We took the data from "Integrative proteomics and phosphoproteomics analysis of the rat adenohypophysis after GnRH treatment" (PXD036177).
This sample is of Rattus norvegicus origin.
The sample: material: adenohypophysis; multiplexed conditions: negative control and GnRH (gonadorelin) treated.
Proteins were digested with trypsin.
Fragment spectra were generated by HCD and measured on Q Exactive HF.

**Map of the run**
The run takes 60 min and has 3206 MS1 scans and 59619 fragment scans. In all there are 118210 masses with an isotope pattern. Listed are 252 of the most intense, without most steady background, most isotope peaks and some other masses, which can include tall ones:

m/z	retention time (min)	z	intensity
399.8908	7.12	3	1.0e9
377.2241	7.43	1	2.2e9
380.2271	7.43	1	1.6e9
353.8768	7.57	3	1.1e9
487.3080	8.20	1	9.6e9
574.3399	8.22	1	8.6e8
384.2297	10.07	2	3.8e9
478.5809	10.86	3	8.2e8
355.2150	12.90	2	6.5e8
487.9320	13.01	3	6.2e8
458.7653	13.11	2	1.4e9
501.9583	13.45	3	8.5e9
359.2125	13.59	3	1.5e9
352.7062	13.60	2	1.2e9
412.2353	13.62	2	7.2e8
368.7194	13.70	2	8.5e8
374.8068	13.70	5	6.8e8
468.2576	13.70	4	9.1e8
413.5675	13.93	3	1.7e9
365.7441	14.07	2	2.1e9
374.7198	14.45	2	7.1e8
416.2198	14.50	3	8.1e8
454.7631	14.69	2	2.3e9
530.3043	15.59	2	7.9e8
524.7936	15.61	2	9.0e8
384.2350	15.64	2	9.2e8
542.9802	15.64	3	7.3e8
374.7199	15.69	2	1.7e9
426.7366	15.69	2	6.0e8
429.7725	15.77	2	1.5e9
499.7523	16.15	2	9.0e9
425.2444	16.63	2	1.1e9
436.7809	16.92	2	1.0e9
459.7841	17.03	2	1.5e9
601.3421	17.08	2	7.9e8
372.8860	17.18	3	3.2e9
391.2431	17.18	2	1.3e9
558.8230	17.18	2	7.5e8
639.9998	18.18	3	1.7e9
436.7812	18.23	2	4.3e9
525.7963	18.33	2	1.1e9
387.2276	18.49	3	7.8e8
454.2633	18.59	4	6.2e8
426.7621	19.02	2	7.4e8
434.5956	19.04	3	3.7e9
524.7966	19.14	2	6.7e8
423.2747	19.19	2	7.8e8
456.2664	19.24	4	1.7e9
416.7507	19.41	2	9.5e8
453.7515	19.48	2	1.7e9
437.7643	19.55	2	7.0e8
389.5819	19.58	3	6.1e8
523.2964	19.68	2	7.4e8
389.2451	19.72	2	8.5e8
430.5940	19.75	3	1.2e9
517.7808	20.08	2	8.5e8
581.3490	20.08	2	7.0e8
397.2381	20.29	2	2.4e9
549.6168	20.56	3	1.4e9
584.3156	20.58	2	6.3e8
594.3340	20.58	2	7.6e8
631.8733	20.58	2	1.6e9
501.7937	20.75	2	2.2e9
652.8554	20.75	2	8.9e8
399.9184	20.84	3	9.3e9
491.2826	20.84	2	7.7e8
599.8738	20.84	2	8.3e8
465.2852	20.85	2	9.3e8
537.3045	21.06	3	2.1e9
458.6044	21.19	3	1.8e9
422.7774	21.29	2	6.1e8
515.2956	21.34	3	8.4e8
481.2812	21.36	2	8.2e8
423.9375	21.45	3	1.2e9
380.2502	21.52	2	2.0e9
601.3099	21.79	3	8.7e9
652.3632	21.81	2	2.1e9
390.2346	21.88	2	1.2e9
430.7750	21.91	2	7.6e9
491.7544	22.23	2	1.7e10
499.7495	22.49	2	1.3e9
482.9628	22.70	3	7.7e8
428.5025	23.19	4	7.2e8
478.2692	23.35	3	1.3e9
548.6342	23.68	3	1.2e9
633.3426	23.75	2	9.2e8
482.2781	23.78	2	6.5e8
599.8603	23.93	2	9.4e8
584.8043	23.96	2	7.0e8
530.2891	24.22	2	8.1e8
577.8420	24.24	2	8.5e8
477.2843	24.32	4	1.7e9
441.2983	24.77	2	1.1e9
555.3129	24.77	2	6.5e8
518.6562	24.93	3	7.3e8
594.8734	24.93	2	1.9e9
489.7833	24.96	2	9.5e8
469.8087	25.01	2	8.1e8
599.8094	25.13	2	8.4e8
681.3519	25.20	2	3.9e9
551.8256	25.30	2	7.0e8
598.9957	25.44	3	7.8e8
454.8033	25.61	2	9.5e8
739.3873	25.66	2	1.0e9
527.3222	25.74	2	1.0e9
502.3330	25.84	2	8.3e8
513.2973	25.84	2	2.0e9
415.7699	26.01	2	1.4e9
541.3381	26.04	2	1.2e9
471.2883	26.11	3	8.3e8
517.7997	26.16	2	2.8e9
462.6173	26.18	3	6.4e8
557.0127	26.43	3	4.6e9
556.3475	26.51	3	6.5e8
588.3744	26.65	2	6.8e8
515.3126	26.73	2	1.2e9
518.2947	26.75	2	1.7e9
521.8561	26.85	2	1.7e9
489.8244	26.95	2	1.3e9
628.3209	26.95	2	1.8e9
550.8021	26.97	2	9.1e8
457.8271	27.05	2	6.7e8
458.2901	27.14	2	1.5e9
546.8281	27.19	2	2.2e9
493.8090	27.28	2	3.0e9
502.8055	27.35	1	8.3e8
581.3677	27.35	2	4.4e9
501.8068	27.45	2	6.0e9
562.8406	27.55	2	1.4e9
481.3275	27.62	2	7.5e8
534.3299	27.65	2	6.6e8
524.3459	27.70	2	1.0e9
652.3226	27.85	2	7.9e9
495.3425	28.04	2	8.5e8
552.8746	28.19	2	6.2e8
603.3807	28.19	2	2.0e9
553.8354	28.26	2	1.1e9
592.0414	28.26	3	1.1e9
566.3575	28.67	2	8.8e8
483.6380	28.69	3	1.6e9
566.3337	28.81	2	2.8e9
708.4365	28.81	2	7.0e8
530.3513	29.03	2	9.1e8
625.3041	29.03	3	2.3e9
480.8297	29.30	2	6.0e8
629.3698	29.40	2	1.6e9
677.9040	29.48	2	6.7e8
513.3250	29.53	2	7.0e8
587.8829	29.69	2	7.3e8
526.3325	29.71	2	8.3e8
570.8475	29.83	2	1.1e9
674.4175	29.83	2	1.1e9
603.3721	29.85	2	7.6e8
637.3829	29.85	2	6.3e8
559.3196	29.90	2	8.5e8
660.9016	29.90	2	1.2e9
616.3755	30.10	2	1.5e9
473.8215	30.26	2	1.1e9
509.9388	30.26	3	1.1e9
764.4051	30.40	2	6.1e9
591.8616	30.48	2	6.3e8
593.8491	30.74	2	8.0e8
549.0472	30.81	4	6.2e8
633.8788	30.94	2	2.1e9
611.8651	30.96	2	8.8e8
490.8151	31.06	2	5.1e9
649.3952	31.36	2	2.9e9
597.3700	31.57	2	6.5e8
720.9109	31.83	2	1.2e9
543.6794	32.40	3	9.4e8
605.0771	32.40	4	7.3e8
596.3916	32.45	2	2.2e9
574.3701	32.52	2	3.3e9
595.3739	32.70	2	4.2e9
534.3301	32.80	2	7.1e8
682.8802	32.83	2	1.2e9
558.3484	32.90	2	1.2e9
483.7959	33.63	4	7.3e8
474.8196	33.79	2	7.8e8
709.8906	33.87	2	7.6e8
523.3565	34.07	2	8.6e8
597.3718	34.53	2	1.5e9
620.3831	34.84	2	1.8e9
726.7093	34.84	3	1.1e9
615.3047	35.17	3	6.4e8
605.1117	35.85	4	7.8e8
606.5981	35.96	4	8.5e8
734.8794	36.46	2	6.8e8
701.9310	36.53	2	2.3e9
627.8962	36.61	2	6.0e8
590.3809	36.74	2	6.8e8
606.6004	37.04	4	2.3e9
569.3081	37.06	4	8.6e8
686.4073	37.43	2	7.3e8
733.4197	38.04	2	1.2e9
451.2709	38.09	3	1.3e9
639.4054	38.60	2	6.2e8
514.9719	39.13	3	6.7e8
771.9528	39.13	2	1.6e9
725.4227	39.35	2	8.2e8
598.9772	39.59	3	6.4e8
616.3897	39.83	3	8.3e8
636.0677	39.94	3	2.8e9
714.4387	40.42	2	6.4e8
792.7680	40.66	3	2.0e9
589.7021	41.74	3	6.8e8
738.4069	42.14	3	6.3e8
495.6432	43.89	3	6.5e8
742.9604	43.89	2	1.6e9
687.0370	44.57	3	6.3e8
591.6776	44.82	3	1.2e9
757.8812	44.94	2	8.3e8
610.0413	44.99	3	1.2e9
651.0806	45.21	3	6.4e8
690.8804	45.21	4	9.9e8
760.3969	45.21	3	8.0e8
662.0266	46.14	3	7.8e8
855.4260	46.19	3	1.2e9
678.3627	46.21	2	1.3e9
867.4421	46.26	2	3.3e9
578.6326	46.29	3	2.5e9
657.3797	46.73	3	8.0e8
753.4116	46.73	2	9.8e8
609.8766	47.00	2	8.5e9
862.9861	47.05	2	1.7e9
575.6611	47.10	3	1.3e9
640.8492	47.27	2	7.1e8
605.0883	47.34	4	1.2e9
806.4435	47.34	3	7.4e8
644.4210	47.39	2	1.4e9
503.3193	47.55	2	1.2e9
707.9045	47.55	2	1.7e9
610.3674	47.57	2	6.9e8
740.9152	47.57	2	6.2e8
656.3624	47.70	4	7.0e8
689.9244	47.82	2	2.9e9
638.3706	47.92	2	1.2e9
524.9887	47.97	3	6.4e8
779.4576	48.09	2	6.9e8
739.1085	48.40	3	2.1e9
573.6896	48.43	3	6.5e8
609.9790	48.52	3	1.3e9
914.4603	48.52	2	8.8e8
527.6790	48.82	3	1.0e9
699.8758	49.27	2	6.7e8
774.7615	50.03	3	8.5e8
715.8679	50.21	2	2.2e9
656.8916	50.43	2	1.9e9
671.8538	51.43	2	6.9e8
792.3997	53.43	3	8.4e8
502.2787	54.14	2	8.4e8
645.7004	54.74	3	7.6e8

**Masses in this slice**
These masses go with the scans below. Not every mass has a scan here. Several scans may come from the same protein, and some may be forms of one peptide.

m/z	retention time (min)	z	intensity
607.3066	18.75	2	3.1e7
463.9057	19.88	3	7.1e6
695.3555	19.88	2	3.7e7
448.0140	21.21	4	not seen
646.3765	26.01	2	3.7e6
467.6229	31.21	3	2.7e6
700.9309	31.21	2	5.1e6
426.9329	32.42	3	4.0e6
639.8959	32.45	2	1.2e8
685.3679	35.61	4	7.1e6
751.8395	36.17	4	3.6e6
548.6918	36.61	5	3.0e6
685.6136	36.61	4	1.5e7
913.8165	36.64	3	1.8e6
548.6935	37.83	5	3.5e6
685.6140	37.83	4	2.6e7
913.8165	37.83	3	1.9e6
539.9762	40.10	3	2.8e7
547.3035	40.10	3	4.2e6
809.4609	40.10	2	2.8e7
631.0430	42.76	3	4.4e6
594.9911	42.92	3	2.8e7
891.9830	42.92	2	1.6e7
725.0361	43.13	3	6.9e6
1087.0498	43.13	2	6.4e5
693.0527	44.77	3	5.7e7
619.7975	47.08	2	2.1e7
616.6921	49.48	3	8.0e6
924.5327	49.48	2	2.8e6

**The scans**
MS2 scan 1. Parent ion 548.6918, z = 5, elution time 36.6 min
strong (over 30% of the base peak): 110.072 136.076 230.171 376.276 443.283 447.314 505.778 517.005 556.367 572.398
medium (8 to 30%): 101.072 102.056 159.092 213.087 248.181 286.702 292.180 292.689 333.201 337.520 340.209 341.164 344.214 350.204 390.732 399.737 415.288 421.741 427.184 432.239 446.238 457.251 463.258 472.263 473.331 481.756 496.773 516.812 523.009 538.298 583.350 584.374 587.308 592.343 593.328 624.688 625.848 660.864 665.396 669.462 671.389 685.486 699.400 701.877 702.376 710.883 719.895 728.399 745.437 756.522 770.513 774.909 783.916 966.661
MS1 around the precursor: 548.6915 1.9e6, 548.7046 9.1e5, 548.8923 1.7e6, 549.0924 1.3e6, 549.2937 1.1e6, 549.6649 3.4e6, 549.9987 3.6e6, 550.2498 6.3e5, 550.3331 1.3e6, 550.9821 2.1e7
Marked peaks:
ion	m/z
y1	376.276
y2	447.314
y3	584.374
y3++	292.689
y4	699.400
y4++	350.204
y5++	399.737
y6++	457.251
y7++	505.778
y7+++	337.520
y8++	587.308
b1	344.214
b2	443.283
b3	556.367
b9++	625.848
b12++	783.916
y7-H2O++	496.773
b11-H2O++	710.883
b12-H2O++	774.909
a2	415.288
PD internal	213.087
PDVN(deam) internal	427.184
immonium Q	101.072
immonium H	110.072
immonium Y	136.076
immonium W	159.092
tag ion	230.171
Best match: (tmt)-NVIIWGNHSSTQYPDVN(deam)HAK(tmt) (firm)

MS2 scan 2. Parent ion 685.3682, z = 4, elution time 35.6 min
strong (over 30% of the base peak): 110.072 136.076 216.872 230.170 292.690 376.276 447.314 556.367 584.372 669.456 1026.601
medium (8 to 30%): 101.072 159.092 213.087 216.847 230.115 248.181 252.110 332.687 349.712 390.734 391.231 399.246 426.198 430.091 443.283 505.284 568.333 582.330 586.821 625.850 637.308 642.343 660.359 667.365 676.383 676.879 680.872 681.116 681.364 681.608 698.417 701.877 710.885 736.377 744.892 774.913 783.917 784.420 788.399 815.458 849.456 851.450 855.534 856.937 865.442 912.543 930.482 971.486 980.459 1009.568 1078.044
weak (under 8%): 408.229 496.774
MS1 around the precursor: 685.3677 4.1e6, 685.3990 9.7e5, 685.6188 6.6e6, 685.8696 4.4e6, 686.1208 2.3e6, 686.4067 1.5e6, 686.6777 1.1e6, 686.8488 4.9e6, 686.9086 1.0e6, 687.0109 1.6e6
Compared with scan 1, this peptide measures about 0.98 Da lighter. Shared peaks include that scan's b2, b3, b9++, b12++, y1, y2, y3 and y3++. Moved by the same mass, divided by the ion's charge: scan 1's y4 to 698.417, y4++ to 349.712, y5++ to 399.246, y7++ to 505.284, y8++ to 586.821.
Marked peaks:
ion	m/z
y1	376.276
y2	447.314
y3	584.372
y3++	292.690
y4	698.417
y4++	349.712
y5++	399.246
y7	1009.568
y7++	505.284
y8++	586.821
y11++	744.892
y12++	788.399
y13++	856.937
b2	443.283
b3	556.367
b4	669.456
b5	855.534
b6	912.543
b7	1026.601
b8++	582.330
b9++	625.850
b12++	783.917
b13++	865.442
b15++	971.486
b17++	1078.044
y5-NH3++	390.734
y7-NH3++	496.774
y9-NH3++	642.343
y11-NH3++	736.377
b10-H2O++	660.359
b11-H2O++	710.885
b12-H2O++	774.913
parent-H2O++++	680.872
parent-NH3++++	681.116
PD internal	213.087
TQ internal	230.115
NH internal	252.110
PDVN internal	426.198
immonium Q	101.072
immonium H	110.072
immonium Y	136.076
immonium W	159.092
tag ion	230.170
parent-NH3++++ iso1	681.364
b12++ iso1	784.420
Best match: (tmt)-NVIIWGNHSSTQYPDVNHAK(tmt) (firm)

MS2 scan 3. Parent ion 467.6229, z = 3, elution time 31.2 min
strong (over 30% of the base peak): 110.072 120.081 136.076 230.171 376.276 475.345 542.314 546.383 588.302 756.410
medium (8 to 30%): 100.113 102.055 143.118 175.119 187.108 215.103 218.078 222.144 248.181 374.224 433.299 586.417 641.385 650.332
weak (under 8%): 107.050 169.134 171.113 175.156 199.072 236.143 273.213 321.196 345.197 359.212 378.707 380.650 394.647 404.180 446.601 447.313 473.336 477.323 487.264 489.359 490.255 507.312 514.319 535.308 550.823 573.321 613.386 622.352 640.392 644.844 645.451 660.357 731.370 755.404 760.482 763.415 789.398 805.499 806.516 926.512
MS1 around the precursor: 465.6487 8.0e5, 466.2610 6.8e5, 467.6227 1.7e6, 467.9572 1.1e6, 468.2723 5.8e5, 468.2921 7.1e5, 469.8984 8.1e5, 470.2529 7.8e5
Marked peaks:
ion	m/z
y1	376.276
y2	475.345
y3	546.383
y4	645.451
y5	760.482
y8++	514.319
b2	374.224
b4	542.314
b5	641.385
b6	756.410
b8	926.512
a5	613.386
AV-CO internal	143.118
AV internal	171.113
VD-CO internal	187.108
VD internal	215.103
tag ion	230.171
Best match: (tmt)-GSPAVDVAVK(tmt) (firm)

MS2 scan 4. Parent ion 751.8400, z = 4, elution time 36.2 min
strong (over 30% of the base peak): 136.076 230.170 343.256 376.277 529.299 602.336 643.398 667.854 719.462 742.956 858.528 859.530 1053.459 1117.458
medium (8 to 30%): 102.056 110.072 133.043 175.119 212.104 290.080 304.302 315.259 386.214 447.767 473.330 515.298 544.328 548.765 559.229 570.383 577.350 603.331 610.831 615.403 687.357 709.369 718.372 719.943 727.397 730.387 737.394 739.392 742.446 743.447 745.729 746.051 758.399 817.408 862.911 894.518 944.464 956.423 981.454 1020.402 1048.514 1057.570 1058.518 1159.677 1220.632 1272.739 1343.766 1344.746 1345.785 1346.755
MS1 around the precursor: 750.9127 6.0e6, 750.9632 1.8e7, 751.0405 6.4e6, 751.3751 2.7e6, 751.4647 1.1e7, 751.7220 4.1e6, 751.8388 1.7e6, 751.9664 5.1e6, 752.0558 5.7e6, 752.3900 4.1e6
Marked peaks:
ion	m/z
y1	175.119
y3	386.214
y8	1020.402
y9	1117.458
y9++	559.229
b1	343.256
b6	894.518
b6++	447.767
b7	1057.570
b7++	529.299
b8	1220.632
b8++	610.831
b9++	667.854
b10++	718.372
b12++	862.911
y9-CH4SO	1053.459
b10-H2O++	709.369
a1	315.259
immonium E	102.056
immonium H	110.072
immonium C(cam)	133.043
immonium Y	136.076
tag ion	230.170
Best match: (tmt)-IVHSLDYYNTC(cam)EYPNEDEM(ox)PNR (firm)

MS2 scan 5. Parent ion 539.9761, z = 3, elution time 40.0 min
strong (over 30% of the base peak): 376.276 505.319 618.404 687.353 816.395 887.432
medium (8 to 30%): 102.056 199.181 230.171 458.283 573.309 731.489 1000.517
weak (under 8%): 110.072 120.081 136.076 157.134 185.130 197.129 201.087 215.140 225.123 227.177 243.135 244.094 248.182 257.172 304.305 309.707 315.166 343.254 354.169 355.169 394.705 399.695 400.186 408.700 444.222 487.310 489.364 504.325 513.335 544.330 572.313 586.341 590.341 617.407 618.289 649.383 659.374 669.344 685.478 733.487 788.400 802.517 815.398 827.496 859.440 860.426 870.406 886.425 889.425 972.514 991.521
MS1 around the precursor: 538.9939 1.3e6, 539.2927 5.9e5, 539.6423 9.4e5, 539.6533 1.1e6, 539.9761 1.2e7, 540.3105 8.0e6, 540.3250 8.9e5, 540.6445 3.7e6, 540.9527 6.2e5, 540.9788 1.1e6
Marked peaks:
ion	m/z
y1	376.276
y2	505.319
y3	618.404
y3++	309.707
y4	731.489
b1	343.254
b2	458.283
b3	573.309
b4	687.353
b5	816.395
b6	887.432
b7	1000.517
y2-H2O	487.310
y8-NH3++	572.313
b4-H2O	669.344
b6-NH3	870.406
a5	788.400
a6	859.440
AL-CO internal	157.134
AL internal	185.130
LI-CO internal	199.181
EA internal	201.087
IE-CO internal	215.140
IE-H2O internal	225.123
LI internal	227.177
IE internal	243.135
NE internal	244.094
immonium E	102.056
tag ion	230.171
Best match: (tmt)-LDDNEALIEK(tmt) (firm)

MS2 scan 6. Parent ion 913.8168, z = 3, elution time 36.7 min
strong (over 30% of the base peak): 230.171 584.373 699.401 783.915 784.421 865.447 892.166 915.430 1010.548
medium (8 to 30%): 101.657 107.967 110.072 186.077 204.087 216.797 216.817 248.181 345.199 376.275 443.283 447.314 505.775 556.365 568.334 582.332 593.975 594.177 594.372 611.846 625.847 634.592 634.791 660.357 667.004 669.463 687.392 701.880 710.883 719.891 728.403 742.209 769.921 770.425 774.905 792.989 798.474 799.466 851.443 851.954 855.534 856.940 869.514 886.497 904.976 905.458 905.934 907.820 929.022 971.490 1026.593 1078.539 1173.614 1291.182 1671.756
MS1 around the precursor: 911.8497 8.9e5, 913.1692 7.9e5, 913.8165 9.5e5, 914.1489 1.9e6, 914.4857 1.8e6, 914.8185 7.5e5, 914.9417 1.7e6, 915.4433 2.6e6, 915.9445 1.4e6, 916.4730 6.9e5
Same neutral mass as scan 1, at another charge and at about the same time. The peaks in common include that scan's b3, b9++, b12++, y1, y2, y3, y4 and y7++.
Marked peaks:
ion	m/z
y1	376.275
y2	447.314
y3	584.373
y4	699.401
y5	798.474
y7	1010.548
y7++	505.775
y8	1173.614
b2	443.283
b3	556.365
b5	855.534
b7	1026.593
b8++	582.332
b9++	625.847
b11++	719.891
b12++	783.915
b13++	865.447
b15++	971.490
b17++	1078.539
y14-NH3++	905.934
b10-H2O++	660.357
b11-H2O++	710.883
b12-H2O++	774.905
b13-NH3++	856.940
b14-H2O++	904.976
b14-NH3++	905.458
parent-H2O+++	907.820
immonium H	110.072
tag ion	230.171
b12++ iso1	784.421
Best match: (tmt)-NVIIWGNHSSTQYPDVN(deam)HAK(tmt) (firm)

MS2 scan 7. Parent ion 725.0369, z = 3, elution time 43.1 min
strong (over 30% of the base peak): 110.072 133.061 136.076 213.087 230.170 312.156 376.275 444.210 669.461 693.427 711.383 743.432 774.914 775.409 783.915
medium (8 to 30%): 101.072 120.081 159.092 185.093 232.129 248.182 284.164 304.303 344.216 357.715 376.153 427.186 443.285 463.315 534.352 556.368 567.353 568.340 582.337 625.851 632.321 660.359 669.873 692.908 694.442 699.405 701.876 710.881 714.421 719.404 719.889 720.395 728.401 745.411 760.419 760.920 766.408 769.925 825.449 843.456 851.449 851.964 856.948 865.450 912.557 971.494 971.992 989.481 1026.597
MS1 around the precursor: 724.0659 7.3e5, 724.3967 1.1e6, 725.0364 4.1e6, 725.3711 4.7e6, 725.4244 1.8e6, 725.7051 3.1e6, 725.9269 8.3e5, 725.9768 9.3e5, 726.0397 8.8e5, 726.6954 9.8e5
Compared with scan 2, this peptide measures about 565.35 Da lighter. Shared peaks include scan 2's b4, b6, b7, b8++, b9++, b12++, b13++ and b15++. Moved by the same mass: scan 2's y4 to 133.061 (y1 here), y7 to 444.210 (y4 here).
Marked peaks:
ion	m/z
y1	133.061
y2	232.129
y4	444.210
b1	344.216
b2	443.285
b3	556.368
b4	669.461
b6	912.557
b7	1026.597
b8++	582.337
b9++	625.851
b11++	719.889
b12++	783.915
b13++	865.450
b15++	971.494
y4-NH3	427.186
b10-H2O++	660.359
b11-H2O++	710.881
b11-NH3++	711.383
b12-H2O++	774.914
b12-NH3++	775.409
b13-NH3++	856.948
PD-CO internal	185.093
PD internal	213.087
PDV internal	312.156
YPD internal	376.153
immonium Q	101.072
immonium H	110.072
immonium Y	136.076
immonium W	159.092
tag ion	230.170
b11++ iso1	720.395
b15++ iso1	971.992
Best match: (tmt)-NVIIWGNHSSTQYPDVN (firm)

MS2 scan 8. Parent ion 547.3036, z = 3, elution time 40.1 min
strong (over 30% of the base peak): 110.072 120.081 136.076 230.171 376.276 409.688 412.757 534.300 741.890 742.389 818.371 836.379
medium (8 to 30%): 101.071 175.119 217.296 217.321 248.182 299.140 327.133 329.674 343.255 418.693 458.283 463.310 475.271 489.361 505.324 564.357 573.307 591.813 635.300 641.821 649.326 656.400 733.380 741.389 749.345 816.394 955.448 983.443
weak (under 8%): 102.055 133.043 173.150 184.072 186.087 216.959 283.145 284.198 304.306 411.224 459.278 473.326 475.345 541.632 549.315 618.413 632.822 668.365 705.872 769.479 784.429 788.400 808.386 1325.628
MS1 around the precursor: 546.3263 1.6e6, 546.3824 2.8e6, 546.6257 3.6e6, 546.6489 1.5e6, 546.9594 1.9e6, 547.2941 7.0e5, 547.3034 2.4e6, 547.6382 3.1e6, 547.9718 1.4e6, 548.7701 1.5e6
Marked peaks: no ion series assigned
Best match: not identified

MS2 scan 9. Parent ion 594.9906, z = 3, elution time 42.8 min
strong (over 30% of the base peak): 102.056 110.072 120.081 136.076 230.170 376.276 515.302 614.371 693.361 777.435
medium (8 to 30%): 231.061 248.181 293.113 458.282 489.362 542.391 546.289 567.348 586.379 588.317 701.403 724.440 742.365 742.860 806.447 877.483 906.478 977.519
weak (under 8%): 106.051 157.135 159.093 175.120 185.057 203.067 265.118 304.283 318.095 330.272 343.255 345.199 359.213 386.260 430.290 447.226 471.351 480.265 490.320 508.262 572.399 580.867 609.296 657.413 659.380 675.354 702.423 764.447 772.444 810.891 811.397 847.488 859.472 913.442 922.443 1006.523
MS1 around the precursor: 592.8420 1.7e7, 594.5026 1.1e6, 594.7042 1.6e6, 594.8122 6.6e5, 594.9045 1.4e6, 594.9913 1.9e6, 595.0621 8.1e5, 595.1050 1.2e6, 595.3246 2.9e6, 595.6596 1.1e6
Marked peaks:
ion	m/z
y1	106.051
y4	693.361
y5	806.447
y6	877.483
y7	1006.523
b1	359.213
b2	458.282
b3	515.302
b4	614.371
b5	777.435
b6	906.478
b7	977.519
y2-H2O	203.067
y3-H2O	318.095
y4-H2O	675.354
y6-H2O	859.472
a2	430.290
a4	586.379
DD internal	231.061
YE-CO internal	265.118
YE internal	293.113
LK(tmt) internal	471.351
K(tmt)DD internal	588.317
ALK(tmt)D internal	657.413
LK(tmt)DD internal	701.403
immonium E	102.056
immonium Y	136.076
tag ion	230.170
Best match: (tmt)-EVGVYEALK(tmt)DDS (firm)

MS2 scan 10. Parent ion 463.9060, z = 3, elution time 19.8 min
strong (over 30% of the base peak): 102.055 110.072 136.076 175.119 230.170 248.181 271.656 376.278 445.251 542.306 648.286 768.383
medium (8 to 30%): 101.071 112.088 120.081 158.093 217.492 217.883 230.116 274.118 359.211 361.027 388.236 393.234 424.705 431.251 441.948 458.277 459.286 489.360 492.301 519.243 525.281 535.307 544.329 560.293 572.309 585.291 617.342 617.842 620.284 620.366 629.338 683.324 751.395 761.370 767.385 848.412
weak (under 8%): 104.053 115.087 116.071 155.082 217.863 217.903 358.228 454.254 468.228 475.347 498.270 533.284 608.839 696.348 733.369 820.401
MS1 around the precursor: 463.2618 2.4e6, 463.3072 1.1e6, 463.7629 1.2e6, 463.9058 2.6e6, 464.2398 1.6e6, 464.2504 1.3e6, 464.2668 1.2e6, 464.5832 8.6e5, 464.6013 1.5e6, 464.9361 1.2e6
Marked peaks:
ion	m/z
y1	175.119
y4	445.251
y5	542.306
y5++	271.656
y6	629.338
b1	359.211
b2	519.243
b3	648.286
b4	761.370
y1-NH3	158.093
y5-NH3	525.281
PG internal	155.082
immonium E	102.055
immonium R-NH3	112.088
tag ion	230.170
Best match: (tmt)-EC(cam)ELSPGVNR (firm)

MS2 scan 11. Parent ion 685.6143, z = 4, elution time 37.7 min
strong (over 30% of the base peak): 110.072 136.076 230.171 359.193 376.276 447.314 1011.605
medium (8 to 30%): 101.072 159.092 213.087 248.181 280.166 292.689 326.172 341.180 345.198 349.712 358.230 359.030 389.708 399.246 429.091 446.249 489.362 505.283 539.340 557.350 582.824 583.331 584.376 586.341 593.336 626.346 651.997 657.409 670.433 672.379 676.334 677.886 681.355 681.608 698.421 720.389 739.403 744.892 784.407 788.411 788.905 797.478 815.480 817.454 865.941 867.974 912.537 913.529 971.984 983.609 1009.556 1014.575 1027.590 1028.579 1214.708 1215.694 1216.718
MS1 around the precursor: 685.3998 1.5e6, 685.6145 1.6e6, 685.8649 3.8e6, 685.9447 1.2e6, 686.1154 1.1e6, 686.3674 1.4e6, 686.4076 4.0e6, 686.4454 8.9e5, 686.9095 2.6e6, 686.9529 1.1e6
The same neutral mass as scan 6, in a different charge state. A modification may sit on another residue here, which would move the fragments between the two sites. The peaks in common include scan 6's y1, y2 and y3.
Marked peaks:
ion	m/z
y1	376.276
y2	447.314
y3	584.376
y3++	292.689
y4	698.421
y4++	349.712
y5	797.478
y5++	399.246
y7	1009.556
y7++	505.283
y11++	744.892
y12++	788.411
b1	345.198
b3	557.350
b4	670.433
b6	913.529
b7	1027.590
b8++	582.824
b9++	626.346
b11++	720.389
b12++	784.407
b13++	865.941
b15++	971.984
b3-H2O	539.340
parent-NH3++++	681.355
PD internal	213.087
immonium Q	101.072
immonium H	110.072
immonium Y	136.076
immonium W	159.092
tag ion	230.171
b8++ iso1	583.331
parent-NH3++++ iso1	681.608
y12++ iso1	788.905
Best match: (tmt)-N(deam)VIIWGNHSSTQYPDVNHAK(tmt) (firm)

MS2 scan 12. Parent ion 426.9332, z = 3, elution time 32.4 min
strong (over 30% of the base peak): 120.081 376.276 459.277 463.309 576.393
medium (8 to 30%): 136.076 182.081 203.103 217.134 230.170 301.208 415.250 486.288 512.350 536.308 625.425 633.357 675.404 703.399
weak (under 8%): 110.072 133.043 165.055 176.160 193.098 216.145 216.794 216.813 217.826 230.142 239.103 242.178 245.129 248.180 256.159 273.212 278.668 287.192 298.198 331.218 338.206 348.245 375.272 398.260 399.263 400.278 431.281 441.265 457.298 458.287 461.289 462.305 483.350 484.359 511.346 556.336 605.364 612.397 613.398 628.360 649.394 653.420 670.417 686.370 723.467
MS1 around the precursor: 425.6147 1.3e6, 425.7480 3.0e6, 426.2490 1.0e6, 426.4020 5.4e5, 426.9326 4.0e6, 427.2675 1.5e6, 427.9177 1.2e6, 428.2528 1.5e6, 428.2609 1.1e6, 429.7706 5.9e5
Marked peaks:
ion	m/z
y1	376.276
y2	463.309
y3	576.393
y4	723.467
b1	331.218
b2	459.277
b4	703.399
b2-H2O	441.265
b4-NH3	686.370
a2	431.281
a4	675.404
PF-CO internal	217.134
PF internal	245.129
immonium F	120.081
tag ion	230.170
Best match: (tmt)-TQPFISK(tmt) (firm)

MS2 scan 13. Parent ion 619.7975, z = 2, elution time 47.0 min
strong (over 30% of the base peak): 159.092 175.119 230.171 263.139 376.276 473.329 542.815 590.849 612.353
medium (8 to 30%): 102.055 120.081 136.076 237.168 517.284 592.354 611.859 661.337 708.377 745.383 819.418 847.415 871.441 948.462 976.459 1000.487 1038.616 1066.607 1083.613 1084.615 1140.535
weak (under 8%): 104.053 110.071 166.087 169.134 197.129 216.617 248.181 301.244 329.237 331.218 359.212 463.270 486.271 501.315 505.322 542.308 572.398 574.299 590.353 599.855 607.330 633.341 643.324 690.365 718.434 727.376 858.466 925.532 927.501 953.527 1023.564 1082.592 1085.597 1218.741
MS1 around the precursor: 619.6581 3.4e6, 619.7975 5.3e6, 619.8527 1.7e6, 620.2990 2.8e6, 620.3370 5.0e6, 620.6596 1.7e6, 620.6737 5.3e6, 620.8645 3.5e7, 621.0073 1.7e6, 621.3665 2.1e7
Marked peaks:
ion	m/z
y1	166.087
y2	263.139
b1	331.218
b3	517.284
b4	574.299
b5	661.337
b6	847.415
b7	976.459
b5-H2O	643.324
a5	633.341
a6	819.418
a7	948.462
immonium E	102.055
immonium F	120.081
immonium W	159.092
tag ion	230.171
Best match: (tmt)-TADGSWEPF (firm)

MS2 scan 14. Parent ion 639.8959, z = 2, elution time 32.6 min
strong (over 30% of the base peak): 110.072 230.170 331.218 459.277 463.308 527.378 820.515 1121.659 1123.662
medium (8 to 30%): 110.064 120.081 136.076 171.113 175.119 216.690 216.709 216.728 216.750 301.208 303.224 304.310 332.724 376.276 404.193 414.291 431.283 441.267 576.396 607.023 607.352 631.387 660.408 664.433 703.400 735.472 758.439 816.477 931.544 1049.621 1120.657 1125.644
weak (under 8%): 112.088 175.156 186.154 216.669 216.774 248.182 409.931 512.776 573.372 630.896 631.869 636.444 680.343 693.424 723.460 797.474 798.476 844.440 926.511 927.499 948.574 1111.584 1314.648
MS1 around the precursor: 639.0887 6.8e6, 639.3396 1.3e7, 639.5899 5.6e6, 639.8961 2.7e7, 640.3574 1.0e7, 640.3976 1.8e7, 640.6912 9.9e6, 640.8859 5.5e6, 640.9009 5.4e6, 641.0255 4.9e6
Same neutral mass as scan 12, at another charge and at about the same time. Recurring here: that scan's b1, b2, b4, y1, y2, y3 and y4.
Marked peaks:
ion	m/z
y1	376.276
y2	463.308
y3	576.396
y4	723.460
y5	820.515
y6	948.574
b1	331.218
b2	459.277
b4	703.400
b5	816.477
y6-NH3	931.544
b2-H2O	441.267
b5-H2O	798.476
a1	303.224
a2	431.283
parent-H2O++	630.896
parent-NH3++	631.387
immonium F	120.081
tag ion	230.170
Best match: (tmt)-TQPFISK(tmt) (firm)
Likely also present: (tmt)-ALLHAPTGSYSDGQEHSISVVR/4 at m/z 639.09, with y1 175.119, b2 414.291, b3 527.378, y5 573.372, y6 660.408, b4 664.433, b5 735.472, y8 926.511, y10 1111.584

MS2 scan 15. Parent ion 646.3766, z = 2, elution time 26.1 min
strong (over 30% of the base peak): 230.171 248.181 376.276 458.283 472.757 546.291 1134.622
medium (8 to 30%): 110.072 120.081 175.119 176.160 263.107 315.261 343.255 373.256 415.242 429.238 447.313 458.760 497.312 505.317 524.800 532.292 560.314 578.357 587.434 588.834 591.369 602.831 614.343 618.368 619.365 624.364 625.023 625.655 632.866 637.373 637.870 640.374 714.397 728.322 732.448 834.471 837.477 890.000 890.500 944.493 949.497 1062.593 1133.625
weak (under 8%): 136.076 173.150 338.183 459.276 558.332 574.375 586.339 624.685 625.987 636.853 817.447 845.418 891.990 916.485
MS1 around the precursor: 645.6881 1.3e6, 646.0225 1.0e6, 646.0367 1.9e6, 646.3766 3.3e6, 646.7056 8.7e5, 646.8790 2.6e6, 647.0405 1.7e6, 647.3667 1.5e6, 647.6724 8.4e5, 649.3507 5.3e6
Marked peaks:
ion	m/z
y1	376.276
y2	447.313
y3	578.357
y5	834.471
y6	949.497
b1	343.255
b2	458.283
b3	586.339
b4	714.397
b6	916.485
y5-NH3	817.447
a1	315.261
parent-H2O++	637.373
tag ion	230.171
Best match: (tmt)-LN(deam)QQMAK(tmt) (firm)

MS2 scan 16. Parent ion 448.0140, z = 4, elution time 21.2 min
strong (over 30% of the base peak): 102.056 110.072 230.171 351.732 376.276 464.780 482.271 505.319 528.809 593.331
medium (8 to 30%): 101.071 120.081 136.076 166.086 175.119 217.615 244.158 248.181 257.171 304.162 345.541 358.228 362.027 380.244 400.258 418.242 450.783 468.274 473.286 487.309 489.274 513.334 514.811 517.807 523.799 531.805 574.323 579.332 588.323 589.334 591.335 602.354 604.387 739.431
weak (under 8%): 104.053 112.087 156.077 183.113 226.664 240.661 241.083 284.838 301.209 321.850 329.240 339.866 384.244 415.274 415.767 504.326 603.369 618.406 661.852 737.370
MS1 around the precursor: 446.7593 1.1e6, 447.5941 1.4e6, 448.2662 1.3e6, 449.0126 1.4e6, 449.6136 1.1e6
Marked peaks:
ion	m/z
y1	376.276
y2	505.319
y3	604.387
b2++	351.732
b3++	400.258
b4++	464.780
b5++	528.809
b6++	593.331
y2-H2O	487.309
y2-H2O++	244.158
immonium Q	101.071
immonium E	102.056
tag ion	230.171
Best match: (tmt)-K(tmt)DPEQEVEK(tmt) (firm)

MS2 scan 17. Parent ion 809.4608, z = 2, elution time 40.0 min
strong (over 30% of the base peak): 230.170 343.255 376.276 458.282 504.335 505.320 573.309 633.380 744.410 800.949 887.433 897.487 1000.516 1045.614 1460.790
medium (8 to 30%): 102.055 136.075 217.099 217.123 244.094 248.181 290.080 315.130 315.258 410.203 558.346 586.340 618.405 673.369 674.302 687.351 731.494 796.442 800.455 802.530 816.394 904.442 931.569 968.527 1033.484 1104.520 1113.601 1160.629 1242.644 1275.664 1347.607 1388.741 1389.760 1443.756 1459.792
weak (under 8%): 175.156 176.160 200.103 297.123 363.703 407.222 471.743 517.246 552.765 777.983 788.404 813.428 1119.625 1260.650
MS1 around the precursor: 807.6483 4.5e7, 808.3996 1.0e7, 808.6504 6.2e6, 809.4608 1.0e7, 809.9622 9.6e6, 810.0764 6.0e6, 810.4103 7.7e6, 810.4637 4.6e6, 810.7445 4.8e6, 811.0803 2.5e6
Same neutral mass as scan 5, in a different charge state and at about the same time. Recurring here: scan 5's b4, b5, b6, b7, y1, y2, y3 and y4.
Marked peaks:
ion	m/z
y1	376.276
y2	505.320
y3	618.405
y4	731.494
y5	802.530
y6	931.569
y7	1045.614
y8	1160.629
y9	1275.664
b1	343.255
b2	458.282
b3	573.309
b4	687.351
b5	816.394
b6	887.433
b7	1000.516
b8	1113.601
b9	1242.644
a1	315.258
a5	788.404
parent-H2O++	800.455
parent-NH3++	800.949
NE internal	244.094
NEA internal	315.130
immonium E	102.055
tag ion	230.170
Best match: (tmt)-LDDNEALIEK(tmt) (firm)
Likely also present: (tmt)-ENLSAC(cam)EAQDLATYEQK(tmt)/3 at m/z 810.08, with y2 504.335, b3 586.340, y3 633.380, b4 673.369, b5 744.410, y4 796.442, y5 897.487, b6 904.442, y6 968.527, b7 1033.484, b8 1104.520, b10 1347.607

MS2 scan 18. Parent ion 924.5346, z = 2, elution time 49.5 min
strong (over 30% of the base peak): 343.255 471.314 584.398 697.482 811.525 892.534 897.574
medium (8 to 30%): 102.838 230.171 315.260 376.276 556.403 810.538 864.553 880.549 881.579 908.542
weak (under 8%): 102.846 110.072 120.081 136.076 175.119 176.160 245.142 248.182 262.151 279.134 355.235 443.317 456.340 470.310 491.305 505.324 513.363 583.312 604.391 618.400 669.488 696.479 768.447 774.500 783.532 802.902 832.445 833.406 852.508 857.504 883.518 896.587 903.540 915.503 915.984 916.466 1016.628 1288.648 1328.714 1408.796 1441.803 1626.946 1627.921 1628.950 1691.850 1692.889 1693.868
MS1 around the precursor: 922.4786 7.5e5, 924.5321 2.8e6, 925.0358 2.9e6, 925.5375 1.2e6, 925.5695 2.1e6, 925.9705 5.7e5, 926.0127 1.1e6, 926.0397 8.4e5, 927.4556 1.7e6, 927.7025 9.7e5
Marked peaks:
ion	m/z
y1	376.276
y2	491.305
y3	604.391
y5	774.500
y6	903.540
y7	1016.628
b1	343.255
b2	456.340
b3	513.363
b6	832.445
b6-CH4SO	768.447
b12-CH4SO	1408.796
a1	315.260
parent-CH4SO++	892.534
tag ion	230.171
Best match: (tmt)-LLGM(ox)GDIEGLIDK(tmt) (good)

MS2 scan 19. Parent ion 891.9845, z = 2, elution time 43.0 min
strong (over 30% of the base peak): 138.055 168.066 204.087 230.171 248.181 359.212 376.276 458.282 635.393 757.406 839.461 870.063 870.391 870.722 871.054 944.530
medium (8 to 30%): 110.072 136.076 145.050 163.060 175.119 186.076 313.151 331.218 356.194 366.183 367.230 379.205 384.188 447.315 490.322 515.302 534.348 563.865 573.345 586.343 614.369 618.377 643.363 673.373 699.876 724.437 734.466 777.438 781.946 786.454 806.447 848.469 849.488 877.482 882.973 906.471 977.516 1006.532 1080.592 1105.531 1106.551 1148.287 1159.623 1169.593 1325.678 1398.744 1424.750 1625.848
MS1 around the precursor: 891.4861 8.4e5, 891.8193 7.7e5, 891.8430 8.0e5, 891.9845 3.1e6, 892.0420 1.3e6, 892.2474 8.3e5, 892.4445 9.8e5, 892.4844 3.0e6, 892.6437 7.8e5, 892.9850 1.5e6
The same neutral mass as scan 9, at another charge and at about the same time. The peaks in common include scan 9's b3, b4, b5, b6, b7, y5, y6 and y7.
Marked peaks:
ion	m/z
y5	806.447
y6	877.482
y7	1006.532
y8	1169.593
y10	1325.678
y11	1424.750
b1	359.212
b2	458.282
b3	515.302
b4	614.369
b5	777.438
b6	906.471
b7	977.516
b9++	724.437
b10++	781.946
b11++	839.461
a1	331.218
parent-H2O++	882.973
immonium Y	136.076
tag ion	230.171
Best match: (tmt)-EVGVYEALK(tmt)DDS (firm)

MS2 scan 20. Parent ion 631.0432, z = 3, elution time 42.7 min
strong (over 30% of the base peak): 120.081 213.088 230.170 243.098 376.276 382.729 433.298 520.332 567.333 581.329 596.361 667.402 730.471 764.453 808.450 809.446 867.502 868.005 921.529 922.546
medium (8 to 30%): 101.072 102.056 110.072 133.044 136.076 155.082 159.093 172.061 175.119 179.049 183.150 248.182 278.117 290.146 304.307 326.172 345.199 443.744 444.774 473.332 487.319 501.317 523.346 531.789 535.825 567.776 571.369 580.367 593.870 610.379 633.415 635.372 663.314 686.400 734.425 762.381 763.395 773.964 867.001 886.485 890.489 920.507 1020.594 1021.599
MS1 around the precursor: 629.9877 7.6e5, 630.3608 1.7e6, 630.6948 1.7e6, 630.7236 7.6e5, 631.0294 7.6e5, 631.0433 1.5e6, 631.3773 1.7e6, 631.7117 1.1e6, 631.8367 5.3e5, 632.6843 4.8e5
Marked peaks:
ion	m/z
y1	376.276
y2	433.298
y3	520.332
y4	633.415
y5	730.471
y6	890.489
y9++	773.964
b1	345.199
b3++	444.774
b4++	501.317
b5++	581.329
b7++	686.400
immonium C(cam)	133.044
immonium W	159.093
tag ion	230.170
Best match: (tmt)-DK(tmt)WLC(cam)PLSGK(tmt) (firm)

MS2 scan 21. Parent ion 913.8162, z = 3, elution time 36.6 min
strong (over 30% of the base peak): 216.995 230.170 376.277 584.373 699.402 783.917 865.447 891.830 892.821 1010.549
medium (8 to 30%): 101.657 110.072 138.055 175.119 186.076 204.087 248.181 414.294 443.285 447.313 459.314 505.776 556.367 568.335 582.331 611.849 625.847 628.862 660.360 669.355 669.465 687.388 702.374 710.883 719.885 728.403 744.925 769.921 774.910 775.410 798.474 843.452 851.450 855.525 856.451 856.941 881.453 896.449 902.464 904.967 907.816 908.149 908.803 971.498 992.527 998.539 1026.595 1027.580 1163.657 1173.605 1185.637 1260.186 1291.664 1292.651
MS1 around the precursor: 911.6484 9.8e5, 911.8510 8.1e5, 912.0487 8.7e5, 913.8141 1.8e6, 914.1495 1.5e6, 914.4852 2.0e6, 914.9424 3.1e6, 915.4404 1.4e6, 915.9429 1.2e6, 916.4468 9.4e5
The same neutral mass as scan 11, at another charge. A modification may sit on another residue here, which would move the fragments between the two sites. Recurring here: scan 11's y1, y2 and y3.
Marked peaks:
ion	m/z
y1	376.277
y2	447.313
y3	584.373
y4	699.402
y5	798.474
y7	1010.549
y7++	505.776
y8	1173.605
b2	443.285
b3	556.367
b5	855.525
b7	1026.595
b8	1163.657
b8++	582.331
b9++	625.847
b10++	669.355
b11++	719.885
b12++	783.917
b13++	865.447
b15++	971.498
y7-H2O	992.527
b10-H2O++	660.360
b11-H2O++	710.883
b12-H2O++	774.910
b12-NH3++	775.410
b13-H2O++	856.451
b13-NH3++	856.941
b14-H2O++	904.967
parent-H2O+++	907.816
parent-NH3+++	908.149
immonium H	110.072
tag ion	230.170
Best match: (tmt)-NVIIWGNHSSTQYPDVN(deam)HAK(tmt) (firm)

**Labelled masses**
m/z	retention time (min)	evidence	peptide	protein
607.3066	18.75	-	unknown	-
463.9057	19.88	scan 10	(tmt)-EC(cam)ELSPGVNR	Srrt
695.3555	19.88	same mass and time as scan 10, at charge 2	(tmt)-EC(cam)ELSPGVNR	Srrt
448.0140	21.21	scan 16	(tmt)-K(tmt)DPEQEVEK(tmt)	Srrt
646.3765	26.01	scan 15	(tmt)-LN(deam)QQMAK(tmt)	Srp54
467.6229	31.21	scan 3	(tmt)-GSPAVDVAVK(tmt)	Ttr
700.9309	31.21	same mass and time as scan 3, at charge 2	(tmt)-GSPAVDVAVK(tmt)	Ttr
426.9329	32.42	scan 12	(tmt)-TQPFISK(tmt)	Srp54
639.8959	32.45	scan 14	(tmt)-TQPFISK(tmt)	Srp54
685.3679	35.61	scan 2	(tmt)-NVIIWGNHSSTQYPDVNHAK(tmt)	Mdh1
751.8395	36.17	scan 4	(tmt)-IVHSLDYYNTC(cam)EYPNEDEM(ox)PNR	Srrt
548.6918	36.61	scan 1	(tmt)-NVIIWGNHSSTQYPDVN(deam)HAK(tmt)	Mdh1
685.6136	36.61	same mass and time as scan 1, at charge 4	(tmt)-NVIIWGNHSSTQYPDVN(deam)HAK(tmt)	Mdh1
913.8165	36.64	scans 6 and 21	(tmt)-NVIIWGNHSSTQYPDVN(deam)HAK(tmt)	Mdh1
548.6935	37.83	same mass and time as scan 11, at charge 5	(tmt)-N(deam)VIIWGNHSSTQYPDVNHAK(tmt)	Mdh1
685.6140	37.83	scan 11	(tmt)-N(deam)VIIWGNHSSTQYPDVNHAK(tmt)	Mdh1
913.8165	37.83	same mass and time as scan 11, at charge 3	(tmt)-N(deam)VIIWGNHSSTQYPDVNHAK(tmt)	Mdh1
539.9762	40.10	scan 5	(tmt)-LDDNEALIEK(tmt)	Srp54
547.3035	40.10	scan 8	unknown	-
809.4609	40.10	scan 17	(tmt)-LDDNEALIEK(tmt)	Srp54
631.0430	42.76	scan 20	(tmt)-DK(tmt)WLC(cam)PLSGK(tmt)	Srrt
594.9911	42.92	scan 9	(tmt)-EVGVYEALK(tmt)DDS	Mdh1
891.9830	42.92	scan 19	(tmt)-EVGVYEALK(tmt)DDS	Mdh1
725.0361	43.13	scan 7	(tmt)-NVIIWGNHSSTQYPDVN	Mdh1
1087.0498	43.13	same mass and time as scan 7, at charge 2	(tmt)-NVIIWGNHSSTQYPDVN	Mdh1
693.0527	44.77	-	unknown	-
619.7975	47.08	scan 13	(tmt)-TADGSWEPF	Ttr
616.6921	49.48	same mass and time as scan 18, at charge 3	(tmt)-LLGM(ox)GDIEGLIDK(tmt)	Srp54
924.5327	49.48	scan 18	(tmt)-LLGM(ox)GDIEGLIDK(tmt)	Srp54

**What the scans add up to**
- Scans 1, 2, 6, 7, 9, 11, 19 and 21: 3 peptides of Malate dehydrogenase, cytoplasmic (Mdh1, O88989). These scans cover residues 180-199 and 206-217 of its 334 residues.
- Scans 3 and 13: 2 peptides of Transthyretin (Ttr, P02767). These scans cover residues 42-51 and 56-64 of its 147 residues.
- Scans 4, 10, 16 and 20: 4 peptides of Arsenite-resistance protein 2 (Srrt, A0A8I6AM26). These scans cover residues 488-497, 617-638, 690-698 and 710-719 of its 874 residues.
- Scans 5, 12, 14, 15, 17 and 18: 4 peptides of Signal recognition particle subunit SRP54 (Srp54, Q6AYB5). These scans cover residues 287-306, 312-321 and 458-464 of its 504 residues.